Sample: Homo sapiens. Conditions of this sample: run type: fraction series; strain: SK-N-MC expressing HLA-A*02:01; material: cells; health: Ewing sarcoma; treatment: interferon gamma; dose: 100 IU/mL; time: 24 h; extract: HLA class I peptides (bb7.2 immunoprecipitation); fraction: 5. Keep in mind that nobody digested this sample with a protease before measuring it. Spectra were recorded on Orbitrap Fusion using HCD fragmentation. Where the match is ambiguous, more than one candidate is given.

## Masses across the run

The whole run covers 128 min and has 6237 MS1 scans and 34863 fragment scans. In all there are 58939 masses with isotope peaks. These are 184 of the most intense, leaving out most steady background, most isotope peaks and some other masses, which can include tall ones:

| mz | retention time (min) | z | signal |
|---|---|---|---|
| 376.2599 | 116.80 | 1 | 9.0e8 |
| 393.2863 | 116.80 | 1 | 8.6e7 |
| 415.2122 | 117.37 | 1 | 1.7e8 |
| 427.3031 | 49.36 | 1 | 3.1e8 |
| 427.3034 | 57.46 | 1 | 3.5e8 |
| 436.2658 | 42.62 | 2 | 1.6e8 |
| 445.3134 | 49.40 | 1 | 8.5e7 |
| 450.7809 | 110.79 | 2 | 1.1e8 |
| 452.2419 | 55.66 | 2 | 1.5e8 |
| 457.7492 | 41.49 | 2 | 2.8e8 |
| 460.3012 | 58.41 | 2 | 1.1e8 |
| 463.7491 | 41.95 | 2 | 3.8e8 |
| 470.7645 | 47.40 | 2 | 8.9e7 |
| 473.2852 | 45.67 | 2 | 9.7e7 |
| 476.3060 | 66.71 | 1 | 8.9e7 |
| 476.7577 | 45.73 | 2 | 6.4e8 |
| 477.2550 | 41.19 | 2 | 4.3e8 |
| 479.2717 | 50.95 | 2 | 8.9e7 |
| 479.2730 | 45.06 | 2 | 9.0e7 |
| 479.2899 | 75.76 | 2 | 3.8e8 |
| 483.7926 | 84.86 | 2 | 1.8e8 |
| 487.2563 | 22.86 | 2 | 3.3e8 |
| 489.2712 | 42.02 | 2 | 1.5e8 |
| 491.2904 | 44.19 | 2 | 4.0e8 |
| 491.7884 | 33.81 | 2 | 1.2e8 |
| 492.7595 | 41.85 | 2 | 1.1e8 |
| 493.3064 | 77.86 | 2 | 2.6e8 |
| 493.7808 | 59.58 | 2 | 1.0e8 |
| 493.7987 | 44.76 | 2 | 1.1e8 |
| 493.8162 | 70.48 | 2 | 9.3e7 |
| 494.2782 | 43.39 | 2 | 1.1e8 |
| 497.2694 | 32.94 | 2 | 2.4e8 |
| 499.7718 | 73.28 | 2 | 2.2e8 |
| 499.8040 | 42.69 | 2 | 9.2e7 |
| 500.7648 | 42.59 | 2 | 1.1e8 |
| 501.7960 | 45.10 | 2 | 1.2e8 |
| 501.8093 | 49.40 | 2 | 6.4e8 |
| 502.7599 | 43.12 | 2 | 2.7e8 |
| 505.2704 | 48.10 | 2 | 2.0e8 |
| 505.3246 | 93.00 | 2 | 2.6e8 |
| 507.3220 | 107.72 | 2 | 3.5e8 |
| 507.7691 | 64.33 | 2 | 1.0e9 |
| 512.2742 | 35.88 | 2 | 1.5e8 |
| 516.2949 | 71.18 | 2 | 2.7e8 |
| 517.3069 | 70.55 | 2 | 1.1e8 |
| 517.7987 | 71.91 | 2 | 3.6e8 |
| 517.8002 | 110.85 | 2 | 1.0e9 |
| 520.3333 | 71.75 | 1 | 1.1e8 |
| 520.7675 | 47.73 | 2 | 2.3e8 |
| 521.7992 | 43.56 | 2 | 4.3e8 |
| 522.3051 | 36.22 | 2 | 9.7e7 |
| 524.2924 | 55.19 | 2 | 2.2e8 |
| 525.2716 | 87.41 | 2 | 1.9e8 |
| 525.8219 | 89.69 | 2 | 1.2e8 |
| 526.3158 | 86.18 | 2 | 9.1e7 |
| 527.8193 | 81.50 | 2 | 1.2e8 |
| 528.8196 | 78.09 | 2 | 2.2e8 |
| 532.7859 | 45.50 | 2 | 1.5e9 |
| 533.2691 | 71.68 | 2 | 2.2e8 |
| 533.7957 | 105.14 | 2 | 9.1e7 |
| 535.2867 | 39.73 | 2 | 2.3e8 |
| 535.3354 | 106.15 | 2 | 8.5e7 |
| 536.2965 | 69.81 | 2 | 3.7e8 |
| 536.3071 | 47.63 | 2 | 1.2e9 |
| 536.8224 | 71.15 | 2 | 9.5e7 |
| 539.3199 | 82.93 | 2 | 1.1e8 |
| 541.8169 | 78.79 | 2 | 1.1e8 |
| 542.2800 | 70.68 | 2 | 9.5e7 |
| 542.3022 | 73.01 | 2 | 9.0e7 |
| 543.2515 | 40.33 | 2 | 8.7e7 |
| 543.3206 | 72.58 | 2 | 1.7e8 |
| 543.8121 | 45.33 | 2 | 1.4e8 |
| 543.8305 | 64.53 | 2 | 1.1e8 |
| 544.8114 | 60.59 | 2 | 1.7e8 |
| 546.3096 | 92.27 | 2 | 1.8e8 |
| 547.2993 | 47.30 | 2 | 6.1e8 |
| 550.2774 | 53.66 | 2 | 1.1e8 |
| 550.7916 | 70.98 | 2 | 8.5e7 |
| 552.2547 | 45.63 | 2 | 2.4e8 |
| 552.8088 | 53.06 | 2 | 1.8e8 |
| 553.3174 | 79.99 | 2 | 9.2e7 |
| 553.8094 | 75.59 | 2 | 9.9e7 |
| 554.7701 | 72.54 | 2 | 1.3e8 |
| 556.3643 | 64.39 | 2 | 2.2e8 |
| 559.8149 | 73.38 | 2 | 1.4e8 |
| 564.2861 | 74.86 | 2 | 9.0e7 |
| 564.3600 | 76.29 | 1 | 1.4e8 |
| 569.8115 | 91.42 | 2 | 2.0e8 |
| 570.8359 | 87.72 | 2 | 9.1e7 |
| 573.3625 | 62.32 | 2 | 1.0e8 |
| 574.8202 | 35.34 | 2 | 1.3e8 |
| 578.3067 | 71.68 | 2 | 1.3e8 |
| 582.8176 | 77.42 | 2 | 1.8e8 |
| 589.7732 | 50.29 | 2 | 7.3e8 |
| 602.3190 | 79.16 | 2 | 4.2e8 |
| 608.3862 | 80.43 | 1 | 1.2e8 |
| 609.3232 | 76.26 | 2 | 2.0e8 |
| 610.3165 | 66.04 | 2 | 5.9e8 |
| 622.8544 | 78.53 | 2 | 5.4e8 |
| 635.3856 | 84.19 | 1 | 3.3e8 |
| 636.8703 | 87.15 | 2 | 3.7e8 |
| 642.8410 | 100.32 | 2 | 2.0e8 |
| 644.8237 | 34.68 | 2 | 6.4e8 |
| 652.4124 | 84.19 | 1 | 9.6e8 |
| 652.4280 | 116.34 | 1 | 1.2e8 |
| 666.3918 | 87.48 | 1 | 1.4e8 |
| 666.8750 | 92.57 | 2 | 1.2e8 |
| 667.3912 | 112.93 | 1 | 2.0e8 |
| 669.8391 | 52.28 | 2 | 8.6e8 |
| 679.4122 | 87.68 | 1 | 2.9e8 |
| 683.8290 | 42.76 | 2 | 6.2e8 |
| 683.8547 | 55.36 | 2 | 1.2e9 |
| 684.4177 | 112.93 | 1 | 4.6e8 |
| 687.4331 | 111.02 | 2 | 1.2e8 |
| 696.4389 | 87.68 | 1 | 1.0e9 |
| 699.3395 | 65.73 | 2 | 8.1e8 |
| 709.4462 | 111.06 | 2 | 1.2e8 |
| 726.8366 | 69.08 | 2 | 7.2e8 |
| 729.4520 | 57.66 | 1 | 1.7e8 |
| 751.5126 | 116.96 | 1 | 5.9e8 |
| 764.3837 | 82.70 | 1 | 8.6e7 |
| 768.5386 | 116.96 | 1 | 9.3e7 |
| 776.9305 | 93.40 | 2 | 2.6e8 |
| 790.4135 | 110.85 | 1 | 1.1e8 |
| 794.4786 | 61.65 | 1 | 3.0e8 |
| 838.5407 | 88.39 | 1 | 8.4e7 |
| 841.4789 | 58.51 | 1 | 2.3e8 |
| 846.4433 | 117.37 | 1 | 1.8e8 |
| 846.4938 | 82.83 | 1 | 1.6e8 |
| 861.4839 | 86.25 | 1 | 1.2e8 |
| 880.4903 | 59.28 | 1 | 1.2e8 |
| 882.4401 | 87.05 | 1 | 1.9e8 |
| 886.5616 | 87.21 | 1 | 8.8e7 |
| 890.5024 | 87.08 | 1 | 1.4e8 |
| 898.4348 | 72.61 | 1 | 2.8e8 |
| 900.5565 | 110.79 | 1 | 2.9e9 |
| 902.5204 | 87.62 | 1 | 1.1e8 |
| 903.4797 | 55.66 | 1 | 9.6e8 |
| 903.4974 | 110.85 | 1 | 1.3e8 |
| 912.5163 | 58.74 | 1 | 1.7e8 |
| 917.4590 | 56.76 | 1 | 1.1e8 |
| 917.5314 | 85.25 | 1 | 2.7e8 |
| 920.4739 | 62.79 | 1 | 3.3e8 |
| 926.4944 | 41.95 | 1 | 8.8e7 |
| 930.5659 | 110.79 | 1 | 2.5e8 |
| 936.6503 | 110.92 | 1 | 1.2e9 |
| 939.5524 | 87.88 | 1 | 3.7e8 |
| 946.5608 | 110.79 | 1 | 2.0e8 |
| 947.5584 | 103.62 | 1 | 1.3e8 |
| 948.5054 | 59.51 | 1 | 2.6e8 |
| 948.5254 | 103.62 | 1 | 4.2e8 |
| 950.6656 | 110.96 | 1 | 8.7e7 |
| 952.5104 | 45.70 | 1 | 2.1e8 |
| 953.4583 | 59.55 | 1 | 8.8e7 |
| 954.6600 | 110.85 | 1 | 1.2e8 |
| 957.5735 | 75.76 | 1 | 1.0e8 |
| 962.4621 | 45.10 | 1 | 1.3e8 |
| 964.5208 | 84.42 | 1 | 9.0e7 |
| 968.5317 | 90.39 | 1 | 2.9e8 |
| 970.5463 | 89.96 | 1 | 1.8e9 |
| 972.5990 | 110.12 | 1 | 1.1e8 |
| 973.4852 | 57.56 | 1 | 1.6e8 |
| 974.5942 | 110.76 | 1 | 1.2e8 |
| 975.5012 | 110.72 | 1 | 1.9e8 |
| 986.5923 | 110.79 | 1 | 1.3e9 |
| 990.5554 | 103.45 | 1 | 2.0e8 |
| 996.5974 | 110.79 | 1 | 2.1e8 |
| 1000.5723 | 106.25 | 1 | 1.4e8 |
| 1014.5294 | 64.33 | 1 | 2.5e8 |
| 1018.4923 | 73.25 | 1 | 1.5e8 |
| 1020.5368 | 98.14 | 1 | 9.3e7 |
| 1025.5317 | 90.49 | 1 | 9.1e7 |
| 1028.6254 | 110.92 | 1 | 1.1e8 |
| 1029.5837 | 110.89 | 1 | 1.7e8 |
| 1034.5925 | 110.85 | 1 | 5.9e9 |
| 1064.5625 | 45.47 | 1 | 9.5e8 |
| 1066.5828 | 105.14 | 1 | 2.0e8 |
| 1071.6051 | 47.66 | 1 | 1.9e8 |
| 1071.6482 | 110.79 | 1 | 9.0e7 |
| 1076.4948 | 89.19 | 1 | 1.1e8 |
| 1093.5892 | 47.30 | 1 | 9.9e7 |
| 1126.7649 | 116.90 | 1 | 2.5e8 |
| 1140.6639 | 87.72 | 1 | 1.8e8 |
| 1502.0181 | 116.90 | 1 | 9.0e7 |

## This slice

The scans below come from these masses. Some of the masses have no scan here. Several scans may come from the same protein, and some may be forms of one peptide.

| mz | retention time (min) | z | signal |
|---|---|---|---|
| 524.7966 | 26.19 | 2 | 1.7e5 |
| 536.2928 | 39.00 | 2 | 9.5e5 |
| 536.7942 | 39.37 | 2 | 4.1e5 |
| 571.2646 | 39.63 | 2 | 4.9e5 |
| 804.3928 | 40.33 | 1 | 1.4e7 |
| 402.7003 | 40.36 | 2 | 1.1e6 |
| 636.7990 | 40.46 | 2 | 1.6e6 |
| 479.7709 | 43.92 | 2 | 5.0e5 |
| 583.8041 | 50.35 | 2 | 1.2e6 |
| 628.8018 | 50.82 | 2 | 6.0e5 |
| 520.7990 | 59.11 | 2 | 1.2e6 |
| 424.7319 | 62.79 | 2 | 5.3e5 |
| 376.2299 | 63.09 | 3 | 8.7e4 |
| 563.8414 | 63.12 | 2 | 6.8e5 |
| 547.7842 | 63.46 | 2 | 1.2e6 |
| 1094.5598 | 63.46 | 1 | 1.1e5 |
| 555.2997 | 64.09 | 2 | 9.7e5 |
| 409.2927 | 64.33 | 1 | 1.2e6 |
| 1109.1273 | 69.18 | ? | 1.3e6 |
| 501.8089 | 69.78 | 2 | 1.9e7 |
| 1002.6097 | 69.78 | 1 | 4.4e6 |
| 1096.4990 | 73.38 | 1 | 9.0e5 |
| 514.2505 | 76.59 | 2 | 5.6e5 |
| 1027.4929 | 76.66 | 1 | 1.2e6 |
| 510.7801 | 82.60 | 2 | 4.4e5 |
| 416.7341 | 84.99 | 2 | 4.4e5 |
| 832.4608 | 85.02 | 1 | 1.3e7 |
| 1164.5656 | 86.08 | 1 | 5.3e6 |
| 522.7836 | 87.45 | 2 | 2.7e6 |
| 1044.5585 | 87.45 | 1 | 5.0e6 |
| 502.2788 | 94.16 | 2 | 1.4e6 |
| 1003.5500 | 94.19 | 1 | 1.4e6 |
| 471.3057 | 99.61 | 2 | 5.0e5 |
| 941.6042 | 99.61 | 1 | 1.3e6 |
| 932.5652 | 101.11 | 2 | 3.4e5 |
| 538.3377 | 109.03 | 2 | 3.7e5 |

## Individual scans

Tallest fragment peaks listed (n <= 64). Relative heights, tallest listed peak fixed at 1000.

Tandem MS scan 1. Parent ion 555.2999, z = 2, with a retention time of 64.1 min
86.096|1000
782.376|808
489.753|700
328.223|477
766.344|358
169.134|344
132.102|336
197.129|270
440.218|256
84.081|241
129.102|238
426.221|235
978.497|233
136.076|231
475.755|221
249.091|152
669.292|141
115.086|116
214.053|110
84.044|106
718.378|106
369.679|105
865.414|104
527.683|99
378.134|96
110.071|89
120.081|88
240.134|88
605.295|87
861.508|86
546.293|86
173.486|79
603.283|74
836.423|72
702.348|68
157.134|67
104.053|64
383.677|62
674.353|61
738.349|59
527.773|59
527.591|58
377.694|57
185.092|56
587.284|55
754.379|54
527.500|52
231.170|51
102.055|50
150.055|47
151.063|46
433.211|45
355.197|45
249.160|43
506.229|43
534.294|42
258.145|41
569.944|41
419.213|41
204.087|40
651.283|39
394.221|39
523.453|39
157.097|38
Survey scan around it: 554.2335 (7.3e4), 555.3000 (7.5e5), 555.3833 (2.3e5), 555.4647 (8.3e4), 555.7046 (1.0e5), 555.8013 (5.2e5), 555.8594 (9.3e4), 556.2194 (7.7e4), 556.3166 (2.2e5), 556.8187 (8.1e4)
Matched peaks: 132.102 is y1+; 231.170 is y2+; 328.223 is y3+; 861.508 is y7+; 249.091 is b2+; 378.134 is b3+; 506.229 is b4+; 669.292 is b5+; 782.376 is b6+; 440.218 is b7++; 978.497 is b8+; 489.753 is b8++; 185.092 is b2-CH4SO+; 605.295 is b5-CH4SO+; 651.283 is b5-H2O+; 718.378 is b6-CH4SO+; 754.379 is a6+; 546.293 is prec-H2O++; 169.134 is int(PV-CO); 197.129 is int(PV); 240.134 is int(EK-H2O); 258.145 is int(EK); 534.294 is int(EKYI); 84.044 is immonium E-H2O; 84.081 is immonium K-NH3; 86.096 is immonium L/I; 102.055 is immonium E; 104.053 is immonium M; 136.076 is immonium Y
Best candidate: TM(ox)EKYIPVL, probability 0.99
Protein: Intraflagellar transport protein 70B (IFT70B, Q8N4P2) (or a close relative)

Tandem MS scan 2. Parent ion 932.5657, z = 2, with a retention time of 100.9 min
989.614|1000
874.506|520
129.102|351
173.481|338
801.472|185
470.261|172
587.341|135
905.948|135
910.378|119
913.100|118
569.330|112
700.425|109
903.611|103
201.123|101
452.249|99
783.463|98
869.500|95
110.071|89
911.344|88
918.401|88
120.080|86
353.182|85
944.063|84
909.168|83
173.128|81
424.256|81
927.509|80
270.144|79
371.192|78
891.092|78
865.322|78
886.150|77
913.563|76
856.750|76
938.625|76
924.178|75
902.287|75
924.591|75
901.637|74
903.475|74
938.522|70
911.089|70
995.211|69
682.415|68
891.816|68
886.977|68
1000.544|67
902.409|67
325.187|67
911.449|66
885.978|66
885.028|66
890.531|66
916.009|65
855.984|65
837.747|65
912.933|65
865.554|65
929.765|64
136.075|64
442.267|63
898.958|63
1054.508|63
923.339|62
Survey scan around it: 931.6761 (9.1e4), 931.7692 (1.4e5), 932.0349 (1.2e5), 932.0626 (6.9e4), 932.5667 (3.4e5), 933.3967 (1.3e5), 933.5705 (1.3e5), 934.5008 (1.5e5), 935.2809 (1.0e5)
Matched peaks: -
Best candidate: not identified

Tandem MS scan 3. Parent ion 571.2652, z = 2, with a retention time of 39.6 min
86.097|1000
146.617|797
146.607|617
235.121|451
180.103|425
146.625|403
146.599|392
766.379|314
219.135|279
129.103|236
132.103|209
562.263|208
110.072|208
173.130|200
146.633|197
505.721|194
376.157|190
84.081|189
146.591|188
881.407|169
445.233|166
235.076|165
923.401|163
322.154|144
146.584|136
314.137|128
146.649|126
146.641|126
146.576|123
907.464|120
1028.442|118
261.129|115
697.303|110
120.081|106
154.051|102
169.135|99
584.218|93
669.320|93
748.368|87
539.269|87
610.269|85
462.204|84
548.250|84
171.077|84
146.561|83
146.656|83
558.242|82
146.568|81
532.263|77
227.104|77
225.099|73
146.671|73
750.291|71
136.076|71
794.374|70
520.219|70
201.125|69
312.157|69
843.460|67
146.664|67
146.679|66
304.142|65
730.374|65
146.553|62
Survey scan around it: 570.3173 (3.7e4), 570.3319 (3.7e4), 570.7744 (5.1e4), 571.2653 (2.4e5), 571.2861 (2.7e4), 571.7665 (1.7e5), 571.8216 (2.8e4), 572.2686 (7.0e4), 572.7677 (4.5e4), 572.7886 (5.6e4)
Matched peaks: 132.103 is y1+; 219.135 is y2+; 445.233 is y4+; 532.263 is y5+; 669.320 is y6+; 766.379 is y7+; 881.407 is y8+; 1028.442 is y9+; 261.129 is b2+; 376.157 is b3+; 610.269 is b5+; 697.303 is b6+; 923.401 is b8+; 462.204 is b8++; 505.721 is b9++; 201.125 is y2-H2O+; 748.368 is y7-H2O+; 312.157 is b3-CH4SO+; 539.269 is prec-CH4SO++; 562.263 is prec-H2O++; 304.142 is int(PHS-H2O); 314.137 is int(SPE); 322.154 is int(PHS); 548.250 is int(PHSPE); 86.097 is immonium L/I; 110.072 is immonium H
Best candidate: IM(ox)DPHSPESL, probability 0.99
Protein: Epiplakin (EPPK1, P58107)

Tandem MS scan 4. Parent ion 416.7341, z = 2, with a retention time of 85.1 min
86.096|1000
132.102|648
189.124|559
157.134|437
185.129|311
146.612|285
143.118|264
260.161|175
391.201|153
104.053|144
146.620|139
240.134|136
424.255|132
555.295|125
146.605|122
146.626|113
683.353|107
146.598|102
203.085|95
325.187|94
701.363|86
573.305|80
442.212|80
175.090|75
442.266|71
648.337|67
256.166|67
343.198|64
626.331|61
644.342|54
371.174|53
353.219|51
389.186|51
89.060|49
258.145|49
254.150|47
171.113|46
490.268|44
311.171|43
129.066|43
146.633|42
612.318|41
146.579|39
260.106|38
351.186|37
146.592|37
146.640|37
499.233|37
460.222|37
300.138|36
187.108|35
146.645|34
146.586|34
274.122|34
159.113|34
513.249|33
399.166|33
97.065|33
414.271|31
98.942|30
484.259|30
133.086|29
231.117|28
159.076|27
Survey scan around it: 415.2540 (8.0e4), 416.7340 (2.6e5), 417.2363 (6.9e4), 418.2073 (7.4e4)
Matched peaks: 132.102 is y1+; 189.124 is y2+; 260.161 is y3+; 391.201 is y4+; 490.268 is y5+; 648.337 is y7+; 185.129 is b2+; 256.166 is b3+; 343.198 is b4+; 442.266 is b5+; 573.305 is b6+; 644.342 is b7+; 701.363 is b8+; 171.113 is y2-H2O+; 325.187 is b4-H2O+; 424.255 is b5-H2O+; 555.295 is b6-H2O+; 626.331 is b7-H2O+; 683.353 is b8-H2O+; 157.134 is a2+; 414.271 is a5+; 129.066 is int(AG); 159.076 is int(AS); 159.113 is int(SV-CO); 175.090 is int(MA-CO); 187.108 is int(SV); 203.085 is int(MA); 231.117 is int(VM); 240.134 is int(ASV-H2O); 258.145 is int(ASV); 260.106 is int(MAG); 389.186 is int(ASVM); 86.096 is immonium L/I; 104.053 is immonium M
Best candidate: ALASVMAGL, probability 0.99
Protein: Cationic amino acid transporter 2 (SLC7A2, P52569)

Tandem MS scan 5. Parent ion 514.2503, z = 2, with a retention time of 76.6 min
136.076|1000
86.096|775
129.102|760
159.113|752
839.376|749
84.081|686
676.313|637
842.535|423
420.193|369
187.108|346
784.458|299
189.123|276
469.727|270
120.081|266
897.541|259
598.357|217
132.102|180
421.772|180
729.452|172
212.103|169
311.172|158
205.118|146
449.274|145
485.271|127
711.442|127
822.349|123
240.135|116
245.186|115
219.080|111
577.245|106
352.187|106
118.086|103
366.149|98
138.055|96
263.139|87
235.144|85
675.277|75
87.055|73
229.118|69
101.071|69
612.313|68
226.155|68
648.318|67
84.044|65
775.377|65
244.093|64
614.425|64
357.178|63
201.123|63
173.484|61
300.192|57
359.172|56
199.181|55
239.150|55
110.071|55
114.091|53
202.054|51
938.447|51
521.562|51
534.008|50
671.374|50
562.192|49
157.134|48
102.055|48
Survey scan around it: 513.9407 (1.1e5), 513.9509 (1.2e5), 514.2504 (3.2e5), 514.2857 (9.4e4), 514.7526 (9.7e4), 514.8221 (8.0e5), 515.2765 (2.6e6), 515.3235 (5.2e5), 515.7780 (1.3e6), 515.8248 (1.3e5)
Matched peaks: 189.123 is y2+; 352.187 is y3+; 219.080 is b2+; 366.149 is b3+; 577.245 is b5+; 676.313 is b6+; 839.376 is b7+; 938.447 is b8+; 612.313 is b6-CH4SO+; 775.377 is b7-CH4SO+; 822.349 is b7-NH3+; 648.318 is a6+; 311.172 is int(PNV); 359.172 is int(FPN); 87.055 is immonium N; 120.081 is immonium F; 136.076 is immonium Y
Best candidate: AM(ox)FPNVYVA, probability 0.99
Protein: Solute carrier family 45 member 4 (SLC45A4, Q5BKX6)

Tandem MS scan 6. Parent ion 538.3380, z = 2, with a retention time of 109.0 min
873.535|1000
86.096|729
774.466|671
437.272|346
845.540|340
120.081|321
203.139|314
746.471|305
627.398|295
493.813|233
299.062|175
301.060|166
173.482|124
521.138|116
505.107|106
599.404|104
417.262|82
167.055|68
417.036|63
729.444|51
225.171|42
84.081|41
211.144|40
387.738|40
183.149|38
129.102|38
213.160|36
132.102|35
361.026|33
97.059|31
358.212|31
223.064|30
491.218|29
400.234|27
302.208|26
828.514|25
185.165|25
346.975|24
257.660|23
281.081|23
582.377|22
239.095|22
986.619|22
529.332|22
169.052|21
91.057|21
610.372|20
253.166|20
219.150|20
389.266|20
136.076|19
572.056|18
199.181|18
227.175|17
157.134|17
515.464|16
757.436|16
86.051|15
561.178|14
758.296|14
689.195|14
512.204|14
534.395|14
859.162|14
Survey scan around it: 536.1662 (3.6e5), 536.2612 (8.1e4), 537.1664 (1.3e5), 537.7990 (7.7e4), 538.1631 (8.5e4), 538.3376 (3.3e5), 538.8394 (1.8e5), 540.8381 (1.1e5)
Matched peaks: 203.139 is y2+; 302.208 is y3+; 417.262 is b3+; 257.660 is b4++; 627.398 is b5+; 774.466 is b6+; 387.738 is b6++; 873.535 is b7+; 437.272 is b7++; 986.619 is b8+; 493.813 is b8++; 253.166 is b2-NH3+; 400.234 is b3-NH3+; 610.372 is b5-NH3+; 757.436 is b6-NH3+; 389.266 is a3+; 599.404 is a5+; 746.471 is a6+; 845.540 is a7+; 529.332 is prec-H2O++; 183.149 is int(PL-CO); 185.165 is int(VL-CO); 211.144 is int(PL); 213.160 is int(VL); 358.212 is int(LFP); 86.096 is immonium L/I; 120.081 is immonium F
Best candidate: RLFPLFVLA, probability 0.99
Protein: Protein transport protein Sec24A (SEC24A, O95486)

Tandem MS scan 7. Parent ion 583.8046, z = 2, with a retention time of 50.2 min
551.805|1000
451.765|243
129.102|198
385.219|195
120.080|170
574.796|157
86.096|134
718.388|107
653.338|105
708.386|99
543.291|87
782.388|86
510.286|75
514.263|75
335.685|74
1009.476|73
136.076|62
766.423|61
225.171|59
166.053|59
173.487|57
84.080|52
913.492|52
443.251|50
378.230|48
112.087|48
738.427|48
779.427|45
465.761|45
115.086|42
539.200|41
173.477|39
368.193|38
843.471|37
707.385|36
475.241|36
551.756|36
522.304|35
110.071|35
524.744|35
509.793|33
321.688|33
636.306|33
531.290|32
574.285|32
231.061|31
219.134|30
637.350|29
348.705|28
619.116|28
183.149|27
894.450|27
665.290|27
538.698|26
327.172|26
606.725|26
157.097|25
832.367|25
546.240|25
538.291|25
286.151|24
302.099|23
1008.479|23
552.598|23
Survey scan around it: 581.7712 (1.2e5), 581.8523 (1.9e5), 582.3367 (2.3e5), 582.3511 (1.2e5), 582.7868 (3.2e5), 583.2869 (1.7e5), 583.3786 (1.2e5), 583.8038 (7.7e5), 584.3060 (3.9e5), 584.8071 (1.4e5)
Matched peaks: 166.053 is y1+; 653.338 is y5+; 327.172 is y5++; 782.388 is y6+; 385.219 is b3+; 514.263 is b4+; 335.685 is b5++; 465.761 is b7++; 718.388 is y6-CH4SO+; 368.193 is b3-NH3+; 766.423 is b6-NH3+; 913.492 is b7-NH3+; 551.805 is prec-CH4SO++; 574.796 is prec-H2O++; 86.096 is immonium L/I; 112.087 is immonium R-NH3; 120.080 is immonium F
Best candidate: RLDERIFAM(ox), probability 0.99
Protein: Protein transport protein Sec24A (SEC24A, O95486)

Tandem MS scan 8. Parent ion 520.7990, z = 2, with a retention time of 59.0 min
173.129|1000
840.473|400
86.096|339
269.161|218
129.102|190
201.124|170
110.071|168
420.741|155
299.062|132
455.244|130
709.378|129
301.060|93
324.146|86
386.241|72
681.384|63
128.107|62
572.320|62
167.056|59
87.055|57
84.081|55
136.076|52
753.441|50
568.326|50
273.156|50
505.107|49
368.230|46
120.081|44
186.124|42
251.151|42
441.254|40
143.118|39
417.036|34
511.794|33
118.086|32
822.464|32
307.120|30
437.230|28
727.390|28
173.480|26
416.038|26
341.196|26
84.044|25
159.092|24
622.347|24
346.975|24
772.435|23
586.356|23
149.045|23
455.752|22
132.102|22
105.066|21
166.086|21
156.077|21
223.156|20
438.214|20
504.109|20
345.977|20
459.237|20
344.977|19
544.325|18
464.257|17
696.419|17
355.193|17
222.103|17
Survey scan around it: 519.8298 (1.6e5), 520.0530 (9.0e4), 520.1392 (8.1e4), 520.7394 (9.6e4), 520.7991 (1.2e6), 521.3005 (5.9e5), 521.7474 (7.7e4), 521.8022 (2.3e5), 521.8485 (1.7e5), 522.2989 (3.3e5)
Matched peaks: 132.102 is y1+; 269.161 is y2+; 455.244 is y3+; 568.326 is y4+; 696.419 is y5+; 753.441 is y6+; 840.473 is y7+; 420.741 is y7++; 201.124 is b2+; 586.356 is b6+; 772.435 is b7+; 251.151 is y2-H2O+; 437.230 is y3-H2O+; 822.464 is y7-H2O+; 173.129 is a2+; 511.794 is prec-H2O++; 186.124 is int(GK); 273.156 is int(SGK); 324.146 is int(WH); 386.241 is int(ISGK); 84.081 is immonium K-NH3; 86.096 is immonium L/I; 110.071 is immonium H; 159.092 is immonium W
Best candidate: SISGKIWHL, probability 0.99
Protein: Thioredoxin-related transmembrane protein 4 (TMX4, Q9H1E5)

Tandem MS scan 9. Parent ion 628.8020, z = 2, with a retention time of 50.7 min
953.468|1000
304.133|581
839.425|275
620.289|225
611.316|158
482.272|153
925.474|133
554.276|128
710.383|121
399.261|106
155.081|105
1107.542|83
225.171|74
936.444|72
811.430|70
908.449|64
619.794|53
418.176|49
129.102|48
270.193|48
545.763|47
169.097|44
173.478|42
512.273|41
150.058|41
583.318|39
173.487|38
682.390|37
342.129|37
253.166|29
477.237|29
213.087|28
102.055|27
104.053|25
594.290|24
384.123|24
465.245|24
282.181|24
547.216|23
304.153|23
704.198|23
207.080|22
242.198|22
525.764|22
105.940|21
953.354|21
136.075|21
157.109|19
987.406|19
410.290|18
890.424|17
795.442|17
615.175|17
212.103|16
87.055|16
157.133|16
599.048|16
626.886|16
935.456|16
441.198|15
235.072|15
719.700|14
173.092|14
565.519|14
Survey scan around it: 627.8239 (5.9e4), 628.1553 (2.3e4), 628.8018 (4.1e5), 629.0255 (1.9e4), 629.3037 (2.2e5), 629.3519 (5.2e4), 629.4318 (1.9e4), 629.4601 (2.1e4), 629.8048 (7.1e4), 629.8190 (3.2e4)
Matched peaks: 150.058 is y1+; 207.080 is y2+; 304.133 is y3+; 418.176 is y4+; 547.216 is y5+; 987.406 is y9+; 270.193 is b2+; 482.272 is b4+; 611.316 is b5+; 710.383 is b6+; 839.425 is b7+; 953.468 is b8+; 477.237 is b8++; 525.764 is b9++; 1107.542 is b10+; 554.276 is b10++; 253.166 is b2-NH3+; 465.245 is b4-NH3+; 594.290 is b5-NH3+; 935.456 is b8-H2O+; 936.444 is b8-NH3+; 545.763 is b10-NH3++; 242.198 is a2+; 583.318 is a5+; 682.390 is a6+; 811.430 is a7+; 925.474 is a8+; 619.794 is prec-H2O++; 620.289 is prec-NH3++; 155.081 is int(PG); 212.103 is int(NP); 213.087 is int(PD); 342.129 is int(PDE); 441.198 is int(PDEV); 87.055 is immonium N; 102.055 is immonium E; 104.053 is immonium M
Best candidate: RLPDEVENPGM, probability 0.99
Protein: Protein sel-1 homolog 1 (SEL1L, Q9UBV2)

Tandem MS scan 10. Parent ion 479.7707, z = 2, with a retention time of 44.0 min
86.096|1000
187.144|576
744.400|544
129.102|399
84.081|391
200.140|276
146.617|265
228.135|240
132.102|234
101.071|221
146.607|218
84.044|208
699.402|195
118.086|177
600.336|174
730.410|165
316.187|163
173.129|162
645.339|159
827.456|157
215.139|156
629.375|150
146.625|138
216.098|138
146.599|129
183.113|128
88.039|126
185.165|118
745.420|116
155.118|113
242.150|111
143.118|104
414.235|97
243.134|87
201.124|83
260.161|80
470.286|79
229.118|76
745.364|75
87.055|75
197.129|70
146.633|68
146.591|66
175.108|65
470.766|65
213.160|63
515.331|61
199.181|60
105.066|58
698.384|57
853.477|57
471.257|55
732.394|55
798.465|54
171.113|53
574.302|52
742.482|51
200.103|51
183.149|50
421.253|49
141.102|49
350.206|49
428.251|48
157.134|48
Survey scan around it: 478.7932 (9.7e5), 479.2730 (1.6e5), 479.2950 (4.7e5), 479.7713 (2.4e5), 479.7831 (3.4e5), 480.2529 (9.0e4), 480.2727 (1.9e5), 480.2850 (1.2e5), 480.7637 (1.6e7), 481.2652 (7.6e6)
Matched peaks: 515.331 is y5+; 629.375 is y6+; 744.400 is y7+; 215.139 is b2+; 171.113 is y2-H2O+; 197.129 is b2-H2O+; 187.144 is a2+; 470.766 is prec-H2O++; 471.257 is prec-NH3++; 86.096 is immonium L/I; 87.055 is immonium N; 88.039 is immonium D
Best candidate: TLDNGLRVA, probability 0.75
Protein: Mitochondrial-processing peptidase subunit alpha (PMPCA, Q10713), if the peptide is right
Probably co-isolated: KVAETAVQL, charge 2, m/z 479.78; its peaks: 132.102 is y1+; 260.161 is y2+; 428.251 is b4+; 600.336 is b6+; 699.402 is b7+; 827.456 is b8+

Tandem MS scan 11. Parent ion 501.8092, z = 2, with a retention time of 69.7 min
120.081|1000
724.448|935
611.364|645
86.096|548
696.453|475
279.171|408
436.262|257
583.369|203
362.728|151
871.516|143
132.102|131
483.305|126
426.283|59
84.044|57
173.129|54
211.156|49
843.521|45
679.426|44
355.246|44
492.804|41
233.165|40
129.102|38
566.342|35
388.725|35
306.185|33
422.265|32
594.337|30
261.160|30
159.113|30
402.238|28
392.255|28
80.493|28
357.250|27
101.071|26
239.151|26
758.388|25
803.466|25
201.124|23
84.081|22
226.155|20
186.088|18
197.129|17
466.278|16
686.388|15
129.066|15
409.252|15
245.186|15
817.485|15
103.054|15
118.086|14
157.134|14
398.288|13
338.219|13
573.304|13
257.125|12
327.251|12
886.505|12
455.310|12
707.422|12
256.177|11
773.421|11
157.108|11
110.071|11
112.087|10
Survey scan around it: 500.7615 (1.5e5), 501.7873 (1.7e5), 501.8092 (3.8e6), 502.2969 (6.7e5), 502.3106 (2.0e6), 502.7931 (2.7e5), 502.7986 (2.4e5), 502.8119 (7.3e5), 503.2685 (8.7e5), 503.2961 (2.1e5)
Matched peaks: 132.102 is y1+; 279.171 is y2+; 392.255 is y3+; 256.177 is b2+; 355.246 is b3+; 426.283 is b4+; 483.305 is b5+; 611.364 is b6+; 306.185 is b6++; 724.448 is b7+; 362.728 is b7++; 871.516 is b8+; 436.262 is b8++; 261.160 is y2-H2O+; 239.151 is b2-NH3+; 338.219 is b3-NH3+; 409.252 is b4-NH3+; 466.278 is b5-NH3+; 594.337 is b6-NH3+; 707.422 is b7-NH3+; 327.251 is a3+; 398.288 is a4+; 455.310 is a5+; 583.369 is a6+; 696.453 is a7+; 843.521 is a8+; 492.804 is prec-H2O++; 129.066 is int(AG); 186.088 is int(GQ); 257.125 is int(AGQ); 84.044 is immonium Q-NH3; 86.096 is immonium L/I; 101.071 is immonium Q; 112.087 is immonium R-NH3; 120.081 is immonium F
Best candidate: RVVAGQIFL, probability 0.99
Protein: Protein sel-1 homolog 1 (SEL1L, Q9UBV2)

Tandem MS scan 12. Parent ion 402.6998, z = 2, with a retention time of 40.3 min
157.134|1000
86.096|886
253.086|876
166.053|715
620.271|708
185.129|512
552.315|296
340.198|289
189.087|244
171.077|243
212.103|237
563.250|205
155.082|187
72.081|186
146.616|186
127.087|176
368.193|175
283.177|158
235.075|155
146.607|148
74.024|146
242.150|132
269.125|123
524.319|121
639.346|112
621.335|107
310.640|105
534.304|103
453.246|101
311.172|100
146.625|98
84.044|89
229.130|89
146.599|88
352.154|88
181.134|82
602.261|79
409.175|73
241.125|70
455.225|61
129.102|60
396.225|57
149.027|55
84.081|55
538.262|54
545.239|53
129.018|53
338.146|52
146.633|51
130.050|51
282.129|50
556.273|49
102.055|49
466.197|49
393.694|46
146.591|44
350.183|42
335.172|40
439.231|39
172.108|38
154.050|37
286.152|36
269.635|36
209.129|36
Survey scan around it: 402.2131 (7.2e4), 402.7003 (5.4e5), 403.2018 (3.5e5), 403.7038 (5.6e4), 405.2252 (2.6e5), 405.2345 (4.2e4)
Matched peaks: 166.053 is y1+; 253.086 is y2+; 352.154 is y3+; 409.175 is y4+; 466.197 is y5+; 563.250 is y6+; 620.271 is y7+; 185.129 is b2+; 242.150 is b3+; 396.225 is b5+; 453.246 is b6+; 552.315 is b7+; 639.346 is b8+; 102.055 is y1-CH4SO+; 189.087 is y2-CH4SO+; 235.075 is y2-H2O+; 545.239 is y6-H2O+; 556.273 is y7-CH4SO+; 602.261 is y7-H2O+; 534.304 is b7-H2O+; 621.335 is b8-H2O+; 157.134 is a2+; 524.319 is a7+; 393.694 is prec-H2O++; 127.087 is int(GP-CO); 155.082 is int(GP); 212.103 is int(GPG); 269.125 is int(GPGG); 311.172 is int(PGGV); 72.081 is immonium V; 86.096 is immonium L/I
Best candidate: ALGPGGVSM(ox), probability 0.99
Protein: Surfeit locus protein 4 (SURF4, O15260)

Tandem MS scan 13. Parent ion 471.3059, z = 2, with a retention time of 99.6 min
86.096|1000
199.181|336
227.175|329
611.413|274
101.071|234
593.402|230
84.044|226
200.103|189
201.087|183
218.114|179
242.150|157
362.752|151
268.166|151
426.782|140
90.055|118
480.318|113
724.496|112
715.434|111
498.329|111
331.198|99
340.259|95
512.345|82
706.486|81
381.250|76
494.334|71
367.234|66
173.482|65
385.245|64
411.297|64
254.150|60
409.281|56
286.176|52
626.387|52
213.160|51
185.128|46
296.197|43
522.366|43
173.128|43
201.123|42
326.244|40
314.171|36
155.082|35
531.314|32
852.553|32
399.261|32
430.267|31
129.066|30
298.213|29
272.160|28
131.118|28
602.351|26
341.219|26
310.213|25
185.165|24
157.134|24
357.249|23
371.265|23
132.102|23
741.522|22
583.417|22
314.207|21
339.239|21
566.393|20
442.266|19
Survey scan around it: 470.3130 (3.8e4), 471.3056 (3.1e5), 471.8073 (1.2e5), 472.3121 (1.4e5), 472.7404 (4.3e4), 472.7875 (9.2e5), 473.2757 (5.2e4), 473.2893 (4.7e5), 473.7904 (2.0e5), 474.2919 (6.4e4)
Matched peaks: 90.055 is y1+; 218.114 is y2+; 331.198 is y3+; 430.267 is y4+; 531.314 is y5+; 602.351 is y6+; 715.434 is y7+; 227.175 is b2+; 340.259 is b3+; 411.297 is b4+; 512.345 is b5+; 611.413 is b6+; 724.496 is b7+; 852.553 is b8+; 200.103 is y2-H2O+; 201.087 is y2-NH3+; 314.171 is y3-NH3+; 494.334 is b5-H2O+; 593.402 is b6-H2O+; 706.486 is b7-H2O+; 199.181 is a2+; 583.417 is a6+; 157.134 is int(LA-CO); 173.128 is int(TV-CO); 185.128 is int(LA); 185.165 is int(VL-CO); 201.123 is int(TV); 213.160 is int(VL); 242.150 is int(LQ); 254.150 is int(ATV-H2O); 268.166 is int(LAT-H2O); 272.160 is int(ATV); 286.176 is int(LAT); 296.197 is int(TVL-H2O); 298.213 is int(LLA); 314.207 is int(TVL); 341.219 is int(VLQ); 385.245 is int(LATV); 399.261 is int(LLAT); 442.266 is int(TVLQ); 84.044 is immonium Q-NH3; 86.096 is immonium L/I; 101.071 is immonium Q
Best candidate: LLLATVLQA, probability 0.99
Protein: Selenoprotein F (SELENOF, O60613)

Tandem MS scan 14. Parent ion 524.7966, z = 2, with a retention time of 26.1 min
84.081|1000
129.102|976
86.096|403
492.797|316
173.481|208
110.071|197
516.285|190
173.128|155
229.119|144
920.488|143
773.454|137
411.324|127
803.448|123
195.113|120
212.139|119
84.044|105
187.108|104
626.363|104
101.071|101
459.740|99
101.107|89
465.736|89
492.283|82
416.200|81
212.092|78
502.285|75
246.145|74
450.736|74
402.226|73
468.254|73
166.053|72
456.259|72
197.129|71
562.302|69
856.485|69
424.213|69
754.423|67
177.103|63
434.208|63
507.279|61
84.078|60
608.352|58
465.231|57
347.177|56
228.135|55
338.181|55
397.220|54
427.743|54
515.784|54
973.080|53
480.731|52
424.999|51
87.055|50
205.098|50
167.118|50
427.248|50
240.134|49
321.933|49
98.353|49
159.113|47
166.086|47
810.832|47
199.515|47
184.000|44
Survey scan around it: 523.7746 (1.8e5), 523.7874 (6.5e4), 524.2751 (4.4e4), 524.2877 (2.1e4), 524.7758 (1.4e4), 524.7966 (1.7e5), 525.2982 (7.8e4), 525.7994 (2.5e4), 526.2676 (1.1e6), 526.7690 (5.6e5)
Matched peaks: 246.145 is y2+; 773.454 is y7+; 920.488 is y8+; 347.177 is b3+; 434.208 is b4+; 562.302 is b5+; 803.448 is b7+; 402.226 is b7++; 228.135 is y2-H2O+; 229.119 is y2-NH3+; 856.485 is y8-CH4SO+; 212.139 is b2-CH4SO+; 416.200 is b4-H2O+; 626.363 is b6-CH4SO+; 450.736 is b8-NH3++; 101.107 is a1+; 492.797 is prec-CH4SO++; 515.784 is prec-H2O++; 516.285 is prec-NH3++; 84.044 is immonium Q-NH3; 84.081 is immonium K-NH3; 86.096 is immonium L/I; 87.055 is immonium N; 101.071 is immonium Q
Best candidate: KM(ox)ASKQLNL, probability 0.99
Protein: Inhibitor of Bruton tyrosine kinase (IBTK, Q9P2D0)

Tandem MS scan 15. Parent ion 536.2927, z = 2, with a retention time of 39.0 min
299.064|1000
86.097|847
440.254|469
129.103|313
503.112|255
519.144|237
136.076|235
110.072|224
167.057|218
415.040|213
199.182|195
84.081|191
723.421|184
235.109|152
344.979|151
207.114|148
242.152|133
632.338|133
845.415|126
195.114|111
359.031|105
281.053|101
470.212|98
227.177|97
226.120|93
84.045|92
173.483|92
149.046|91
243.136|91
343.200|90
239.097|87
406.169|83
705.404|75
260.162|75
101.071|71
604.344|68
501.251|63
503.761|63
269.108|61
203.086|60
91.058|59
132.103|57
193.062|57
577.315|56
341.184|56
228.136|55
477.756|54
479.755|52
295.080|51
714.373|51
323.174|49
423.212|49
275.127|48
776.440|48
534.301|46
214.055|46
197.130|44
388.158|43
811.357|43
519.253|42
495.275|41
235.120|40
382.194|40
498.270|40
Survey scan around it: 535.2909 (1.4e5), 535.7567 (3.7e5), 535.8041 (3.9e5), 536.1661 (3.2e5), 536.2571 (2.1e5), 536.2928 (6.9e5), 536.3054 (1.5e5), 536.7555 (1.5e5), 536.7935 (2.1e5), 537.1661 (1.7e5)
Matched peaks: 343.200 is y3+; 440.254 is y4+; 577.315 is y5+; 714.373 is y6+; 845.415 is y7+; 423.212 is y7++; 479.755 is y8++; 227.177 is b2+; 495.275 is b4+; 632.338 is b5+; 477.756 is b8++; 228.136 is y2-H2O+; 199.182 is a2+; 604.344 is a5+; 323.174 is int(PPQ); 382.194 is int(LMH); 406.169 is int(MHH); 519.253 is int(LMHH); 84.045 is immonium Q-NH3; 86.097 is immonium L/I; 101.071 is immonium Q; 110.072 is immonium H
Best candidate: ILMHHPPQV, probability 0.99
Protein: BTB/POZ domain-containing protein KCTD20 (KCTD20, Q7Z5Y7)

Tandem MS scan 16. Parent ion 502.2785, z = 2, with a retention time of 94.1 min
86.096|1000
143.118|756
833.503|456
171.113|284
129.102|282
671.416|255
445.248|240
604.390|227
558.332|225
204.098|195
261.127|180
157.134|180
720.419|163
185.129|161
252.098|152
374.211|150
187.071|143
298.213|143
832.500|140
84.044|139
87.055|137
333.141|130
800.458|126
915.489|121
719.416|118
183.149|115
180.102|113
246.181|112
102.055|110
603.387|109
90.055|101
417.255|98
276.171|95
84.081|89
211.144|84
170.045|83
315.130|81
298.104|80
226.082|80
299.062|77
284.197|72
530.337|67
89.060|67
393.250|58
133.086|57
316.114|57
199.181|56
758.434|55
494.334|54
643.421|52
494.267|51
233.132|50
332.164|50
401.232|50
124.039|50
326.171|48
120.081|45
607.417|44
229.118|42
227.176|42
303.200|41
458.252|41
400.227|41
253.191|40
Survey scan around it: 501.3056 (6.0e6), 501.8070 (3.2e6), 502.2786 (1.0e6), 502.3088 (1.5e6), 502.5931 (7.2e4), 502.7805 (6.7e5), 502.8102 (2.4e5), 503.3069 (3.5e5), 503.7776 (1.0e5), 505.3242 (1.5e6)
Matched peaks: 90.055 is y1+; 204.098 is y2+; 333.141 is y3+; 185.129 is b2+; 298.213 is b3+; 445.248 is b4+; 558.332 is b5+; 671.416 is b6+; 800.458 is b7+; 187.071 is y2-NH3+; 315.130 is y3-H2O+; 316.114 is y3-NH3+; 915.489 is y8-NH3+; 494.334 is b5-CH4SO+; 607.417 is b6-CH4SO+; 157.134 is a2+; 417.255 is a4+; 530.337 is a5+; 643.421 is a6+; 374.211 is int(LLM(ox)); 84.044 is immonium E-H2O; 86.096 is immonium L/I; 87.055 is immonium N; 102.055 is immonium E
Best candidate: ALLM(ox)LIENA, probability 0.99
Protein: Protein O-mannosyl-transferase 1 (POMT1, Q9Y6A1)

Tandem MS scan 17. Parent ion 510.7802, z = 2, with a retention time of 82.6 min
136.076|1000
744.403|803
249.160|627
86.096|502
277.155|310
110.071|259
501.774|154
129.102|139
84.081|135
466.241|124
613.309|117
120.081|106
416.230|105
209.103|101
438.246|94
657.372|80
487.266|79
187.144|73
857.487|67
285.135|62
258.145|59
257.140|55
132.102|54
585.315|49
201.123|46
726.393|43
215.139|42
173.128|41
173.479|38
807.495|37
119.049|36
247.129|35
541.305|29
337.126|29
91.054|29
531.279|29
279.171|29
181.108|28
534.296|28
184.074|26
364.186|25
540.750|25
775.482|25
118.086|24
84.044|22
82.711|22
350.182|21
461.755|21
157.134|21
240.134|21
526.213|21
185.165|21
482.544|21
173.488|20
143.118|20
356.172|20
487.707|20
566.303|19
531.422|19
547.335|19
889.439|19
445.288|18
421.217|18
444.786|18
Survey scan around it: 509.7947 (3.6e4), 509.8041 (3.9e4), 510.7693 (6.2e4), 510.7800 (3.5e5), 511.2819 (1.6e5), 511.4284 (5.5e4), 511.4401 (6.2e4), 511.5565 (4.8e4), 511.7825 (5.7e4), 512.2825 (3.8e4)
Matched peaks: 132.102 is y1+; 279.171 is y2+; 416.230 is y3+; 487.266 is y4+; 657.372 is y6+; 744.403 is y7+; 857.487 is y8+; 277.155 is b2+; 364.186 is b3+; 534.296 is b5+; 726.393 is y7-H2O+; 249.160 is a2+; 501.774 is prec-H2O++; 173.128 is int(LS-CO); 181.108 is int(AH-CO); 201.123 is int(LS); 209.103 is int(AH); 240.134 is int(LSG-H2O); 257.140 is int(HF-CO); 258.145 is int(LSG); 285.135 is int(HF); 356.172 is int(AHF); 86.096 is immonium L/I; 110.071 is immonium H; 120.081 is immonium F; 136.076 is immonium Y
Best candidate: YLSGIAHFL, probability 0.99
Protein: Mitochondrial-processing peptidase subunit alpha (PMPCA, Q10713)

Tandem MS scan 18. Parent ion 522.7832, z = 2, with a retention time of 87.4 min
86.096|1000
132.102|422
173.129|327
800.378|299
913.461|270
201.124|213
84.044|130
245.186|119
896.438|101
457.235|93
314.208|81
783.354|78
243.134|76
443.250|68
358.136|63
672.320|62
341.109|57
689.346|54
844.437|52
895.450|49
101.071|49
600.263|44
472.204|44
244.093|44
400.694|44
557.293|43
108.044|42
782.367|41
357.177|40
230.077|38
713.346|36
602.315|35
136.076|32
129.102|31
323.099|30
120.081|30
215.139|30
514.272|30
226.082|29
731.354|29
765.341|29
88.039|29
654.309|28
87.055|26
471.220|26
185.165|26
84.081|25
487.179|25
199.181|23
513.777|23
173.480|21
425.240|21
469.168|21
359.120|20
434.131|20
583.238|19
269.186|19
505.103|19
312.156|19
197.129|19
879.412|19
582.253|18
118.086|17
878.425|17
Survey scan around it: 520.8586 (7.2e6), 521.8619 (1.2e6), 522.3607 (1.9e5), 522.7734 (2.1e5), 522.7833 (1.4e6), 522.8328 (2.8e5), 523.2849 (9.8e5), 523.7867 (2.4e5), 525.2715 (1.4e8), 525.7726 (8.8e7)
Matched peaks: 132.102 is y1+; 245.186 is y2+; 602.315 is y5+; 731.354 is y6+; 844.437 is y7+; 201.124 is b2+; 314.208 is b3+; 443.250 is b4+; 557.293 is b5+; 672.320 is b6+; 800.378 is b7+; 913.461 is b8+; 713.346 is y6-H2O+; 425.240 is b4-H2O+; 654.309 is b6-H2O+; 782.367 is b7-H2O+; 783.354 is b7-NH3+; 895.450 is b8-H2O+; 896.438 is b8-NH3+; 173.129 is a2+; 513.777 is prec-H2O++; 514.272 is prec-NH3++; 215.139 is int(LE-CO); 226.082 is int(EN-H2O); 230.077 is int(ND); 243.134 is int(LE); 244.093 is int(EN); 341.109 is int(END-H2O); 357.177 is int(LEN); 358.136 is int(NDQ); 359.120 is int(END); 471.220 is int(NDQL); 472.204 is int(LEND); 487.179 is int(ENDQ); 84.044 is immonium E-H2O; 86.096 is immonium L/I; 87.055 is immonium N; 88.039 is immonium D; 101.071 is immonium Q
Best candidate: SLLENDQLL, probability 0.99
Protein: Tuftelin-interacting protein 11 (TFIP11, Q9UBB9)

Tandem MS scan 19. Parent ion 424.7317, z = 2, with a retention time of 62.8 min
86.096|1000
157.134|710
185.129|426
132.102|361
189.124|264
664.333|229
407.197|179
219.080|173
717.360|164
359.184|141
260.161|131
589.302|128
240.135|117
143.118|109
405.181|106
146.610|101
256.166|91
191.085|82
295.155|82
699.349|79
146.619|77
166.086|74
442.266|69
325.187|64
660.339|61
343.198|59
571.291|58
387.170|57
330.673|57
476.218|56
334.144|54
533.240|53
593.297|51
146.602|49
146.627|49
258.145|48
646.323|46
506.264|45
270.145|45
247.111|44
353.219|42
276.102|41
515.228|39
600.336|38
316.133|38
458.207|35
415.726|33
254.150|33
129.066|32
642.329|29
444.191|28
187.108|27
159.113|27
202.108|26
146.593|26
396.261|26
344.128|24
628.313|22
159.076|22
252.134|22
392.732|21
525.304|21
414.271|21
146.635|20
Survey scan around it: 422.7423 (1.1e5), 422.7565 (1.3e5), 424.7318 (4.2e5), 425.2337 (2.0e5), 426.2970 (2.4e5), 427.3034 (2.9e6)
Relative to scan 4, this peptide measures about 16.00 Da heavier. Recurring here: that scan's b2+, b3+, b4+, b5+, y1+, y2+ and y3+. Moved by the same mass: that scan's b6+ to 589.302, b7+ to 660.339, b8+ to 717.360, y4+ to 407.197, y5+ to 506.264.
Matched peaks: 132.102 is y1+; 189.124 is y2+; 260.161 is y3+; 407.197 is y4+; 506.264 is y5+; 593.297 is y6+; 664.333 is y7+; 185.129 is b2+; 256.166 is b3+; 343.198 is b4+; 442.266 is b5+; 589.302 is b6+; 660.339 is b7+; 717.360 is b8+; 600.336 is y7-CH4SO+; 646.323 is y7-H2O+; 325.187 is b4-H2O+; 525.304 is b6-CH4SO+; 571.291 is b6-H2O+; 642.329 is b7-H2O+; 699.349 is b8-H2O+; 157.134 is a2+; 414.271 is a5+; 392.732 is prec-CH4SO++; 415.726 is prec-H2O++; 129.066 is int(AG); 159.076 is int(AS); 159.113 is int(SV-CO); 187.108 is int(SV); 191.085 is int(M(ox)A-CO); 219.080 is int(M(ox)A); 240.135 is int(ASV-H2O); 247.111 is int(VM(ox)); 258.145 is int(ASV); 276.102 is int(M(ox)AG); 316.133 is int(SVM(ox)-H2O); 334.144 is int(SVM(ox)); 405.181 is int(ASVM(ox)); 86.096 is immonium L/I
Best candidate: ALASVM(ox)AGL, probability 0.99
Protein: Cationic amino acid transporter 2 (SLC7A2, P52569)

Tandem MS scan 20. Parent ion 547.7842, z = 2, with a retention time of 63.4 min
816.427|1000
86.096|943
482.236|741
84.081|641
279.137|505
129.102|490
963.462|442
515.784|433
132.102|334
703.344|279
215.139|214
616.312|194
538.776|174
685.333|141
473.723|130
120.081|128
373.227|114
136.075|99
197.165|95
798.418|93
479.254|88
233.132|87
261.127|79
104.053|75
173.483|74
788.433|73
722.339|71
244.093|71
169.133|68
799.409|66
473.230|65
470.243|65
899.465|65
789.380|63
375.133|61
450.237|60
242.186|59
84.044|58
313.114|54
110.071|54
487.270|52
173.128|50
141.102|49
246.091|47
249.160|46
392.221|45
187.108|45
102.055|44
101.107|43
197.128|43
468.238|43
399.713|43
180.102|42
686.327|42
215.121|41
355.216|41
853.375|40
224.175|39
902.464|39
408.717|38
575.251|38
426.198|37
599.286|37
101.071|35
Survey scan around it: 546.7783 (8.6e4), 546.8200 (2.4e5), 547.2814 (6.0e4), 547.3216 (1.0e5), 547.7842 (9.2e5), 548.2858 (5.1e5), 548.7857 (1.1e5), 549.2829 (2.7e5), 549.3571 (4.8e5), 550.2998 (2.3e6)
Matched peaks: 132.102 is y1+; 279.137 is y2+; 392.221 is y3+; 479.254 is y4+; 722.339 is y6+; 853.375 is y7+; 242.186 is b2+; 373.227 is b3+; 487.270 is b4+; 616.312 is b5+; 703.344 is b6+; 816.427 is b7+; 408.717 is b7++; 963.462 is b8+; 482.236 is b8++; 215.139 is y2-CH4SO+; 261.127 is y2-H2O+; 789.380 is y7-CH4SO+; 902.464 is y8-CH4SO+; 224.175 is b2-H2O+; 355.216 is b3-H2O+; 470.243 is b4-NH3+; 599.286 is b5-NH3+; 685.333 is b6-H2O+; 798.418 is b7-H2O+; 799.409 is b7-NH3+; 399.713 is b7-H2O++; 899.465 is b8-CH4SO+; 473.230 is b8-H2O++; 473.723 is b8-NH3++; 101.107 is a1+; 788.433 is a7+; 515.784 is prec-CH4SO++; 538.776 is prec-H2O++; 244.093 is int(NE); 246.091 is int(MN); 375.133 is int(MNE); 84.044 is immonium E-H2O; 84.081 is immonium K-NH3; 86.096 is immonium L/I; 102.055 is immonium E; 104.053 is immonium M
Best candidate: KLMNESLM(ox)L, probability 0.99
Protein: Fumarate hydratase, mitochondrial (FH, P07954)

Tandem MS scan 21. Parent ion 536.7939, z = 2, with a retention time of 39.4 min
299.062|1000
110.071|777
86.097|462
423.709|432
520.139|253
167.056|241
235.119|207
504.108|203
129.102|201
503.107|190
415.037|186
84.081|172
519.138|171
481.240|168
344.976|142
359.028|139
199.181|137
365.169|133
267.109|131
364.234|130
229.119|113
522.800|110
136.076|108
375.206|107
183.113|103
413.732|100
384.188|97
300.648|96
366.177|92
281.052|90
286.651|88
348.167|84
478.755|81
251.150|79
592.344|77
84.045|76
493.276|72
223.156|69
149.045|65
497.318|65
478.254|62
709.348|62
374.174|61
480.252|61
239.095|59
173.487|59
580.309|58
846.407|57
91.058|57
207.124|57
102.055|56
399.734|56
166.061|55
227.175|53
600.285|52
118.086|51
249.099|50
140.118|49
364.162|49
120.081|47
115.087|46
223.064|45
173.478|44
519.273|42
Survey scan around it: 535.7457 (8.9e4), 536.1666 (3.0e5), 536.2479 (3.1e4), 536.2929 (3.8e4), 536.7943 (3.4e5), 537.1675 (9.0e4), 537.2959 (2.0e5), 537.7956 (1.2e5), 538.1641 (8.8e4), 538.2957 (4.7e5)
Matched peaks: 118.086 is y1+; 384.188 is y3+; 481.240 is y4+; 580.309 is y5+; 709.348 is y6+; 846.407 is y7+; 423.709 is y7++; 480.252 is y8++; 227.175 is b2+; 364.234 is b3+; 493.276 is b4+; 592.344 is b5+; 413.732 is b7++; 478.254 is b8++; 229.119 is y2-H2O+; 366.177 is y3-H2O+; 199.181 is a2+; 364.162 is int(PHE); 84.045 is immonium E-H2O; 86.097 is immonium L/I; 102.055 is immonium E; 110.071 is immonium H
Best candidate: LLHEVPHEV, probability 0.99
Protein: Zinc transporter SLC39A7 (SLC39A7, Q92504)

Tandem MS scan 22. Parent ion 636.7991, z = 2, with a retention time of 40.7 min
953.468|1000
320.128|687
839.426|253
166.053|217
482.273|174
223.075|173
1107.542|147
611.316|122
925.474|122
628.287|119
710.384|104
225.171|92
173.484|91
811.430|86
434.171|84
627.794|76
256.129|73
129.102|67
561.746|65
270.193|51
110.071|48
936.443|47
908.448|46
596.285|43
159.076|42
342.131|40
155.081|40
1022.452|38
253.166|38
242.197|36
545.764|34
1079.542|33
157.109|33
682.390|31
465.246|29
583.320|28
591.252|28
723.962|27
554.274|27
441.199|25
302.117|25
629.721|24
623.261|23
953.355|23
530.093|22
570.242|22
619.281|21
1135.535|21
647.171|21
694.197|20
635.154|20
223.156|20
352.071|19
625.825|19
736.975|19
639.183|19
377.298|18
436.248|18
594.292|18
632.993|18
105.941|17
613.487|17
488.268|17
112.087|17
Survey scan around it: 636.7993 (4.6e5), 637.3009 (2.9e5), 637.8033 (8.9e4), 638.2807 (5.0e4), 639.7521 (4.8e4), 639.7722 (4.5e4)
Against scan 9, the neutral mass is about 15.99 Da heavier. Shared peaks include scan 9's b2+, b4+, b5+, b6+, b7+, b8+, b10+ and b10++. Shifted by that mass: that scan's y1+ to 166.053, y2+ to 223.075, y3+ to 320.128, y4+ to 434.171.
Matched peaks: 166.053 is y1+; 223.075 is y2+; 320.128 is y3+; 434.171 is y4+; 270.193 is b2+; 482.273 is b4+; 611.316 is b5+; 710.384 is b6+; 839.426 is b7+; 953.468 is b8+; 1107.542 is b10+; 554.274 is b10++; 159.076 is y2-CH4SO+; 256.129 is y3-CH4SO+; 302.117 is y3-H2O+; 253.166 is b2-NH3+; 465.246 is b4-NH3+; 594.292 is b5-NH3+; 936.443 is b8-NH3+; 545.764 is b10-NH3++; 242.197 is a2+; 583.320 is a5+; 682.390 is a6+; 811.430 is a7+; 925.474 is a8+; 1079.542 is a10+; 627.794 is prec-H2O++; 628.287 is prec-NH3++; 155.081 is int(PG); 342.131 is int(PDE); 441.199 is int(PDEV); 570.242 is int(PDEVE); 112.087 is immonium R-NH3
Best candidate: RLPDEVENPGM(ox), probability 0.99
Protein: Protein sel-1 homolog 1 (SEL1L, Q9UBV2)

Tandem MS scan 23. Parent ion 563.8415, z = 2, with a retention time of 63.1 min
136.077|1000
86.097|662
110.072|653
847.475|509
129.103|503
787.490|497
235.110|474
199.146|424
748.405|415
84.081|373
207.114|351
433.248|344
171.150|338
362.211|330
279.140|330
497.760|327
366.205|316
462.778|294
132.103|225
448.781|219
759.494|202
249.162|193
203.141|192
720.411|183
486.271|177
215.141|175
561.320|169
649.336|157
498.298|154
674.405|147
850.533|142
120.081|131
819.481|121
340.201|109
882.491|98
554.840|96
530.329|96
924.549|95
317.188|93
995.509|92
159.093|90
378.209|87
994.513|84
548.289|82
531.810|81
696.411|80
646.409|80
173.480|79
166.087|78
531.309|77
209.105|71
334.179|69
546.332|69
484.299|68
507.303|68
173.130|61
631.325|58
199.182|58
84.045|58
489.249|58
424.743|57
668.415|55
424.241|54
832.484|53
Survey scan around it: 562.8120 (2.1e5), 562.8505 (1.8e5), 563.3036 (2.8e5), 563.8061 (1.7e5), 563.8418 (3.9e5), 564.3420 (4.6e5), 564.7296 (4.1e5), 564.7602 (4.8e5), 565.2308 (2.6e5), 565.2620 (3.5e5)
Matched peaks: 132.103 is y1+; 203.141 is y2+; 340.201 is y3+; 850.533 is y7+; 561.320 is b4+; 674.405 is b5+; 787.490 is b6+; 924.549 is b7+; 462.778 is b7++; 498.298 is b8++; 249.162 is a2+; 646.409 is a5+; 759.494 is a6+; 554.840 is prec-H2O++; 84.045 is immonium Q-NH3; 86.097 is immonium L/I; 110.072 is immonium H; 136.077 is immonium Y
Best candidate: YIQRLLHAL, probability 0.99
Protein: Transportin-3 (TNPO3, Q9Y5L0)

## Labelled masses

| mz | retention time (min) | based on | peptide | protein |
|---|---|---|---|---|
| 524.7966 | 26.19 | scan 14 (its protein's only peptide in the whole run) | KM(ox)ASKQLNL | IBTK (rests on one peptide) |
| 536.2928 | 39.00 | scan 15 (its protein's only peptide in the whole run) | ILMHHPPQV | KCTD20 (rests on one peptide) |
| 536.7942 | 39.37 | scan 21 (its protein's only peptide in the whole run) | LLHEVPHEV | SLC39A7 (rests on one peptide) |
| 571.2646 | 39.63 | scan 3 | IM(ox)DPHSPESL | EPPK1 |
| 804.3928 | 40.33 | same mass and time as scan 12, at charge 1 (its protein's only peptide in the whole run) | ALGPGGVSM(ox) | SURF4 (rests on one peptide) |
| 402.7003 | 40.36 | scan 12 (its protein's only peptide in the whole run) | ALGPGGVSM(ox) | SURF4 (rests on one peptide) |
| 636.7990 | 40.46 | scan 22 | RLPDEVENPGM(ox) | SEL1L |
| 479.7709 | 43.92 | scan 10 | TLDNGLRVA (uncertain) | PMPCA, if the peptide is right |
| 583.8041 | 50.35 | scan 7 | RLDERIFAM(ox) | SEC24A |
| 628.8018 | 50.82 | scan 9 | RLPDEVENPGM | SEL1L |
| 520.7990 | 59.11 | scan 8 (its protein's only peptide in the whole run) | SISGKIWHL | TMX4 (rests on one peptide) |
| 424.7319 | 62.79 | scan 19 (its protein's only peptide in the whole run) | ALASVM(ox)AGL | SLC7A2 (rests on one peptide) |
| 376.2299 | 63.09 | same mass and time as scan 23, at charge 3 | YIQRLLHAL | TNPO3 |
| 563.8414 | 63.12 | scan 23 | YIQRLLHAL | TNPO3 |
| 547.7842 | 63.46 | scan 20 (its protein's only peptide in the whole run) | KLMNESLM(ox)L | FH (rests on one peptide) |
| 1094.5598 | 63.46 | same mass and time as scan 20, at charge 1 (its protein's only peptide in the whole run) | KLMNESLM(ox)L | FH (rests on one peptide) |
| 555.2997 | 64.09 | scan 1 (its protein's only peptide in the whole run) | TM(ox)EKYIPVL | IFT70B (or a close relative) (rests on one peptide) |
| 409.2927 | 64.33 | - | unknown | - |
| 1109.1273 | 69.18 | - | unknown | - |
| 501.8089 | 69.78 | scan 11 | RVVAGQIFL | SEL1L |
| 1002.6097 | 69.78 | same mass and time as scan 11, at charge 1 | RVVAGQIFL | SEL1L |
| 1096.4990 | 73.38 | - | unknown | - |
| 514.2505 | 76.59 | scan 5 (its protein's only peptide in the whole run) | AM(ox)FPNVYVA | SLC45A4 (rests on one peptide) |
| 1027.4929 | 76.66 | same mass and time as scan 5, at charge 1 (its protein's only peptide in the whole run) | AM(ox)FPNVYVA | SLC45A4 (rests on one peptide) |
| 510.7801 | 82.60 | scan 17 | YLSGIAHFL | PMPCA |
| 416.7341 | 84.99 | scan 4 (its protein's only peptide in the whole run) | ALASVMAGL | SLC7A2 (rests on one peptide) |
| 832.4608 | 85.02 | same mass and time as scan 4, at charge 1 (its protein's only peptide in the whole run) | ALASVMAGL | SLC7A2 (rests on one peptide) |
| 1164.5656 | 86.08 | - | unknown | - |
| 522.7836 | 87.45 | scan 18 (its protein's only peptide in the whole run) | SLLENDQLL | TFIP11 (rests on one peptide) |
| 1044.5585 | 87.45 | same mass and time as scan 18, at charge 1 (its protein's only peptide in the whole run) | SLLENDQLL | TFIP11 (rests on one peptide) |
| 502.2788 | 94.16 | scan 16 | ALLM(ox)LIENA | POMT1 |
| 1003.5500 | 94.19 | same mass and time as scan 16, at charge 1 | ALLM(ox)LIENA | POMT1 |
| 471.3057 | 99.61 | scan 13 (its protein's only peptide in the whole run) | LLLATVLQA | SELENOF (rests on one peptide) |
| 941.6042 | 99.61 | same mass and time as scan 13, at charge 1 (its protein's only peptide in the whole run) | LLLATVLQA | SELENOF (rests on one peptide) |
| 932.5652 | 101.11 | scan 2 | unknown | - |
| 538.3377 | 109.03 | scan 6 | RLFPLFVLA | SEC24A |

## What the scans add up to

- Scans 6 and 7: 2 peptides of Protein transport protein Sec24A (SEC24A, O95486). These scans cover residues 897-905 and 919-927 of its 1093 residues.
- Scans 9, 11 and 22: 2 peptides of Protein sel-1 homolog 1 (SEL1L, Q9UBV2). These scans cover residues 53-61 and 341-351 of its 794 residues.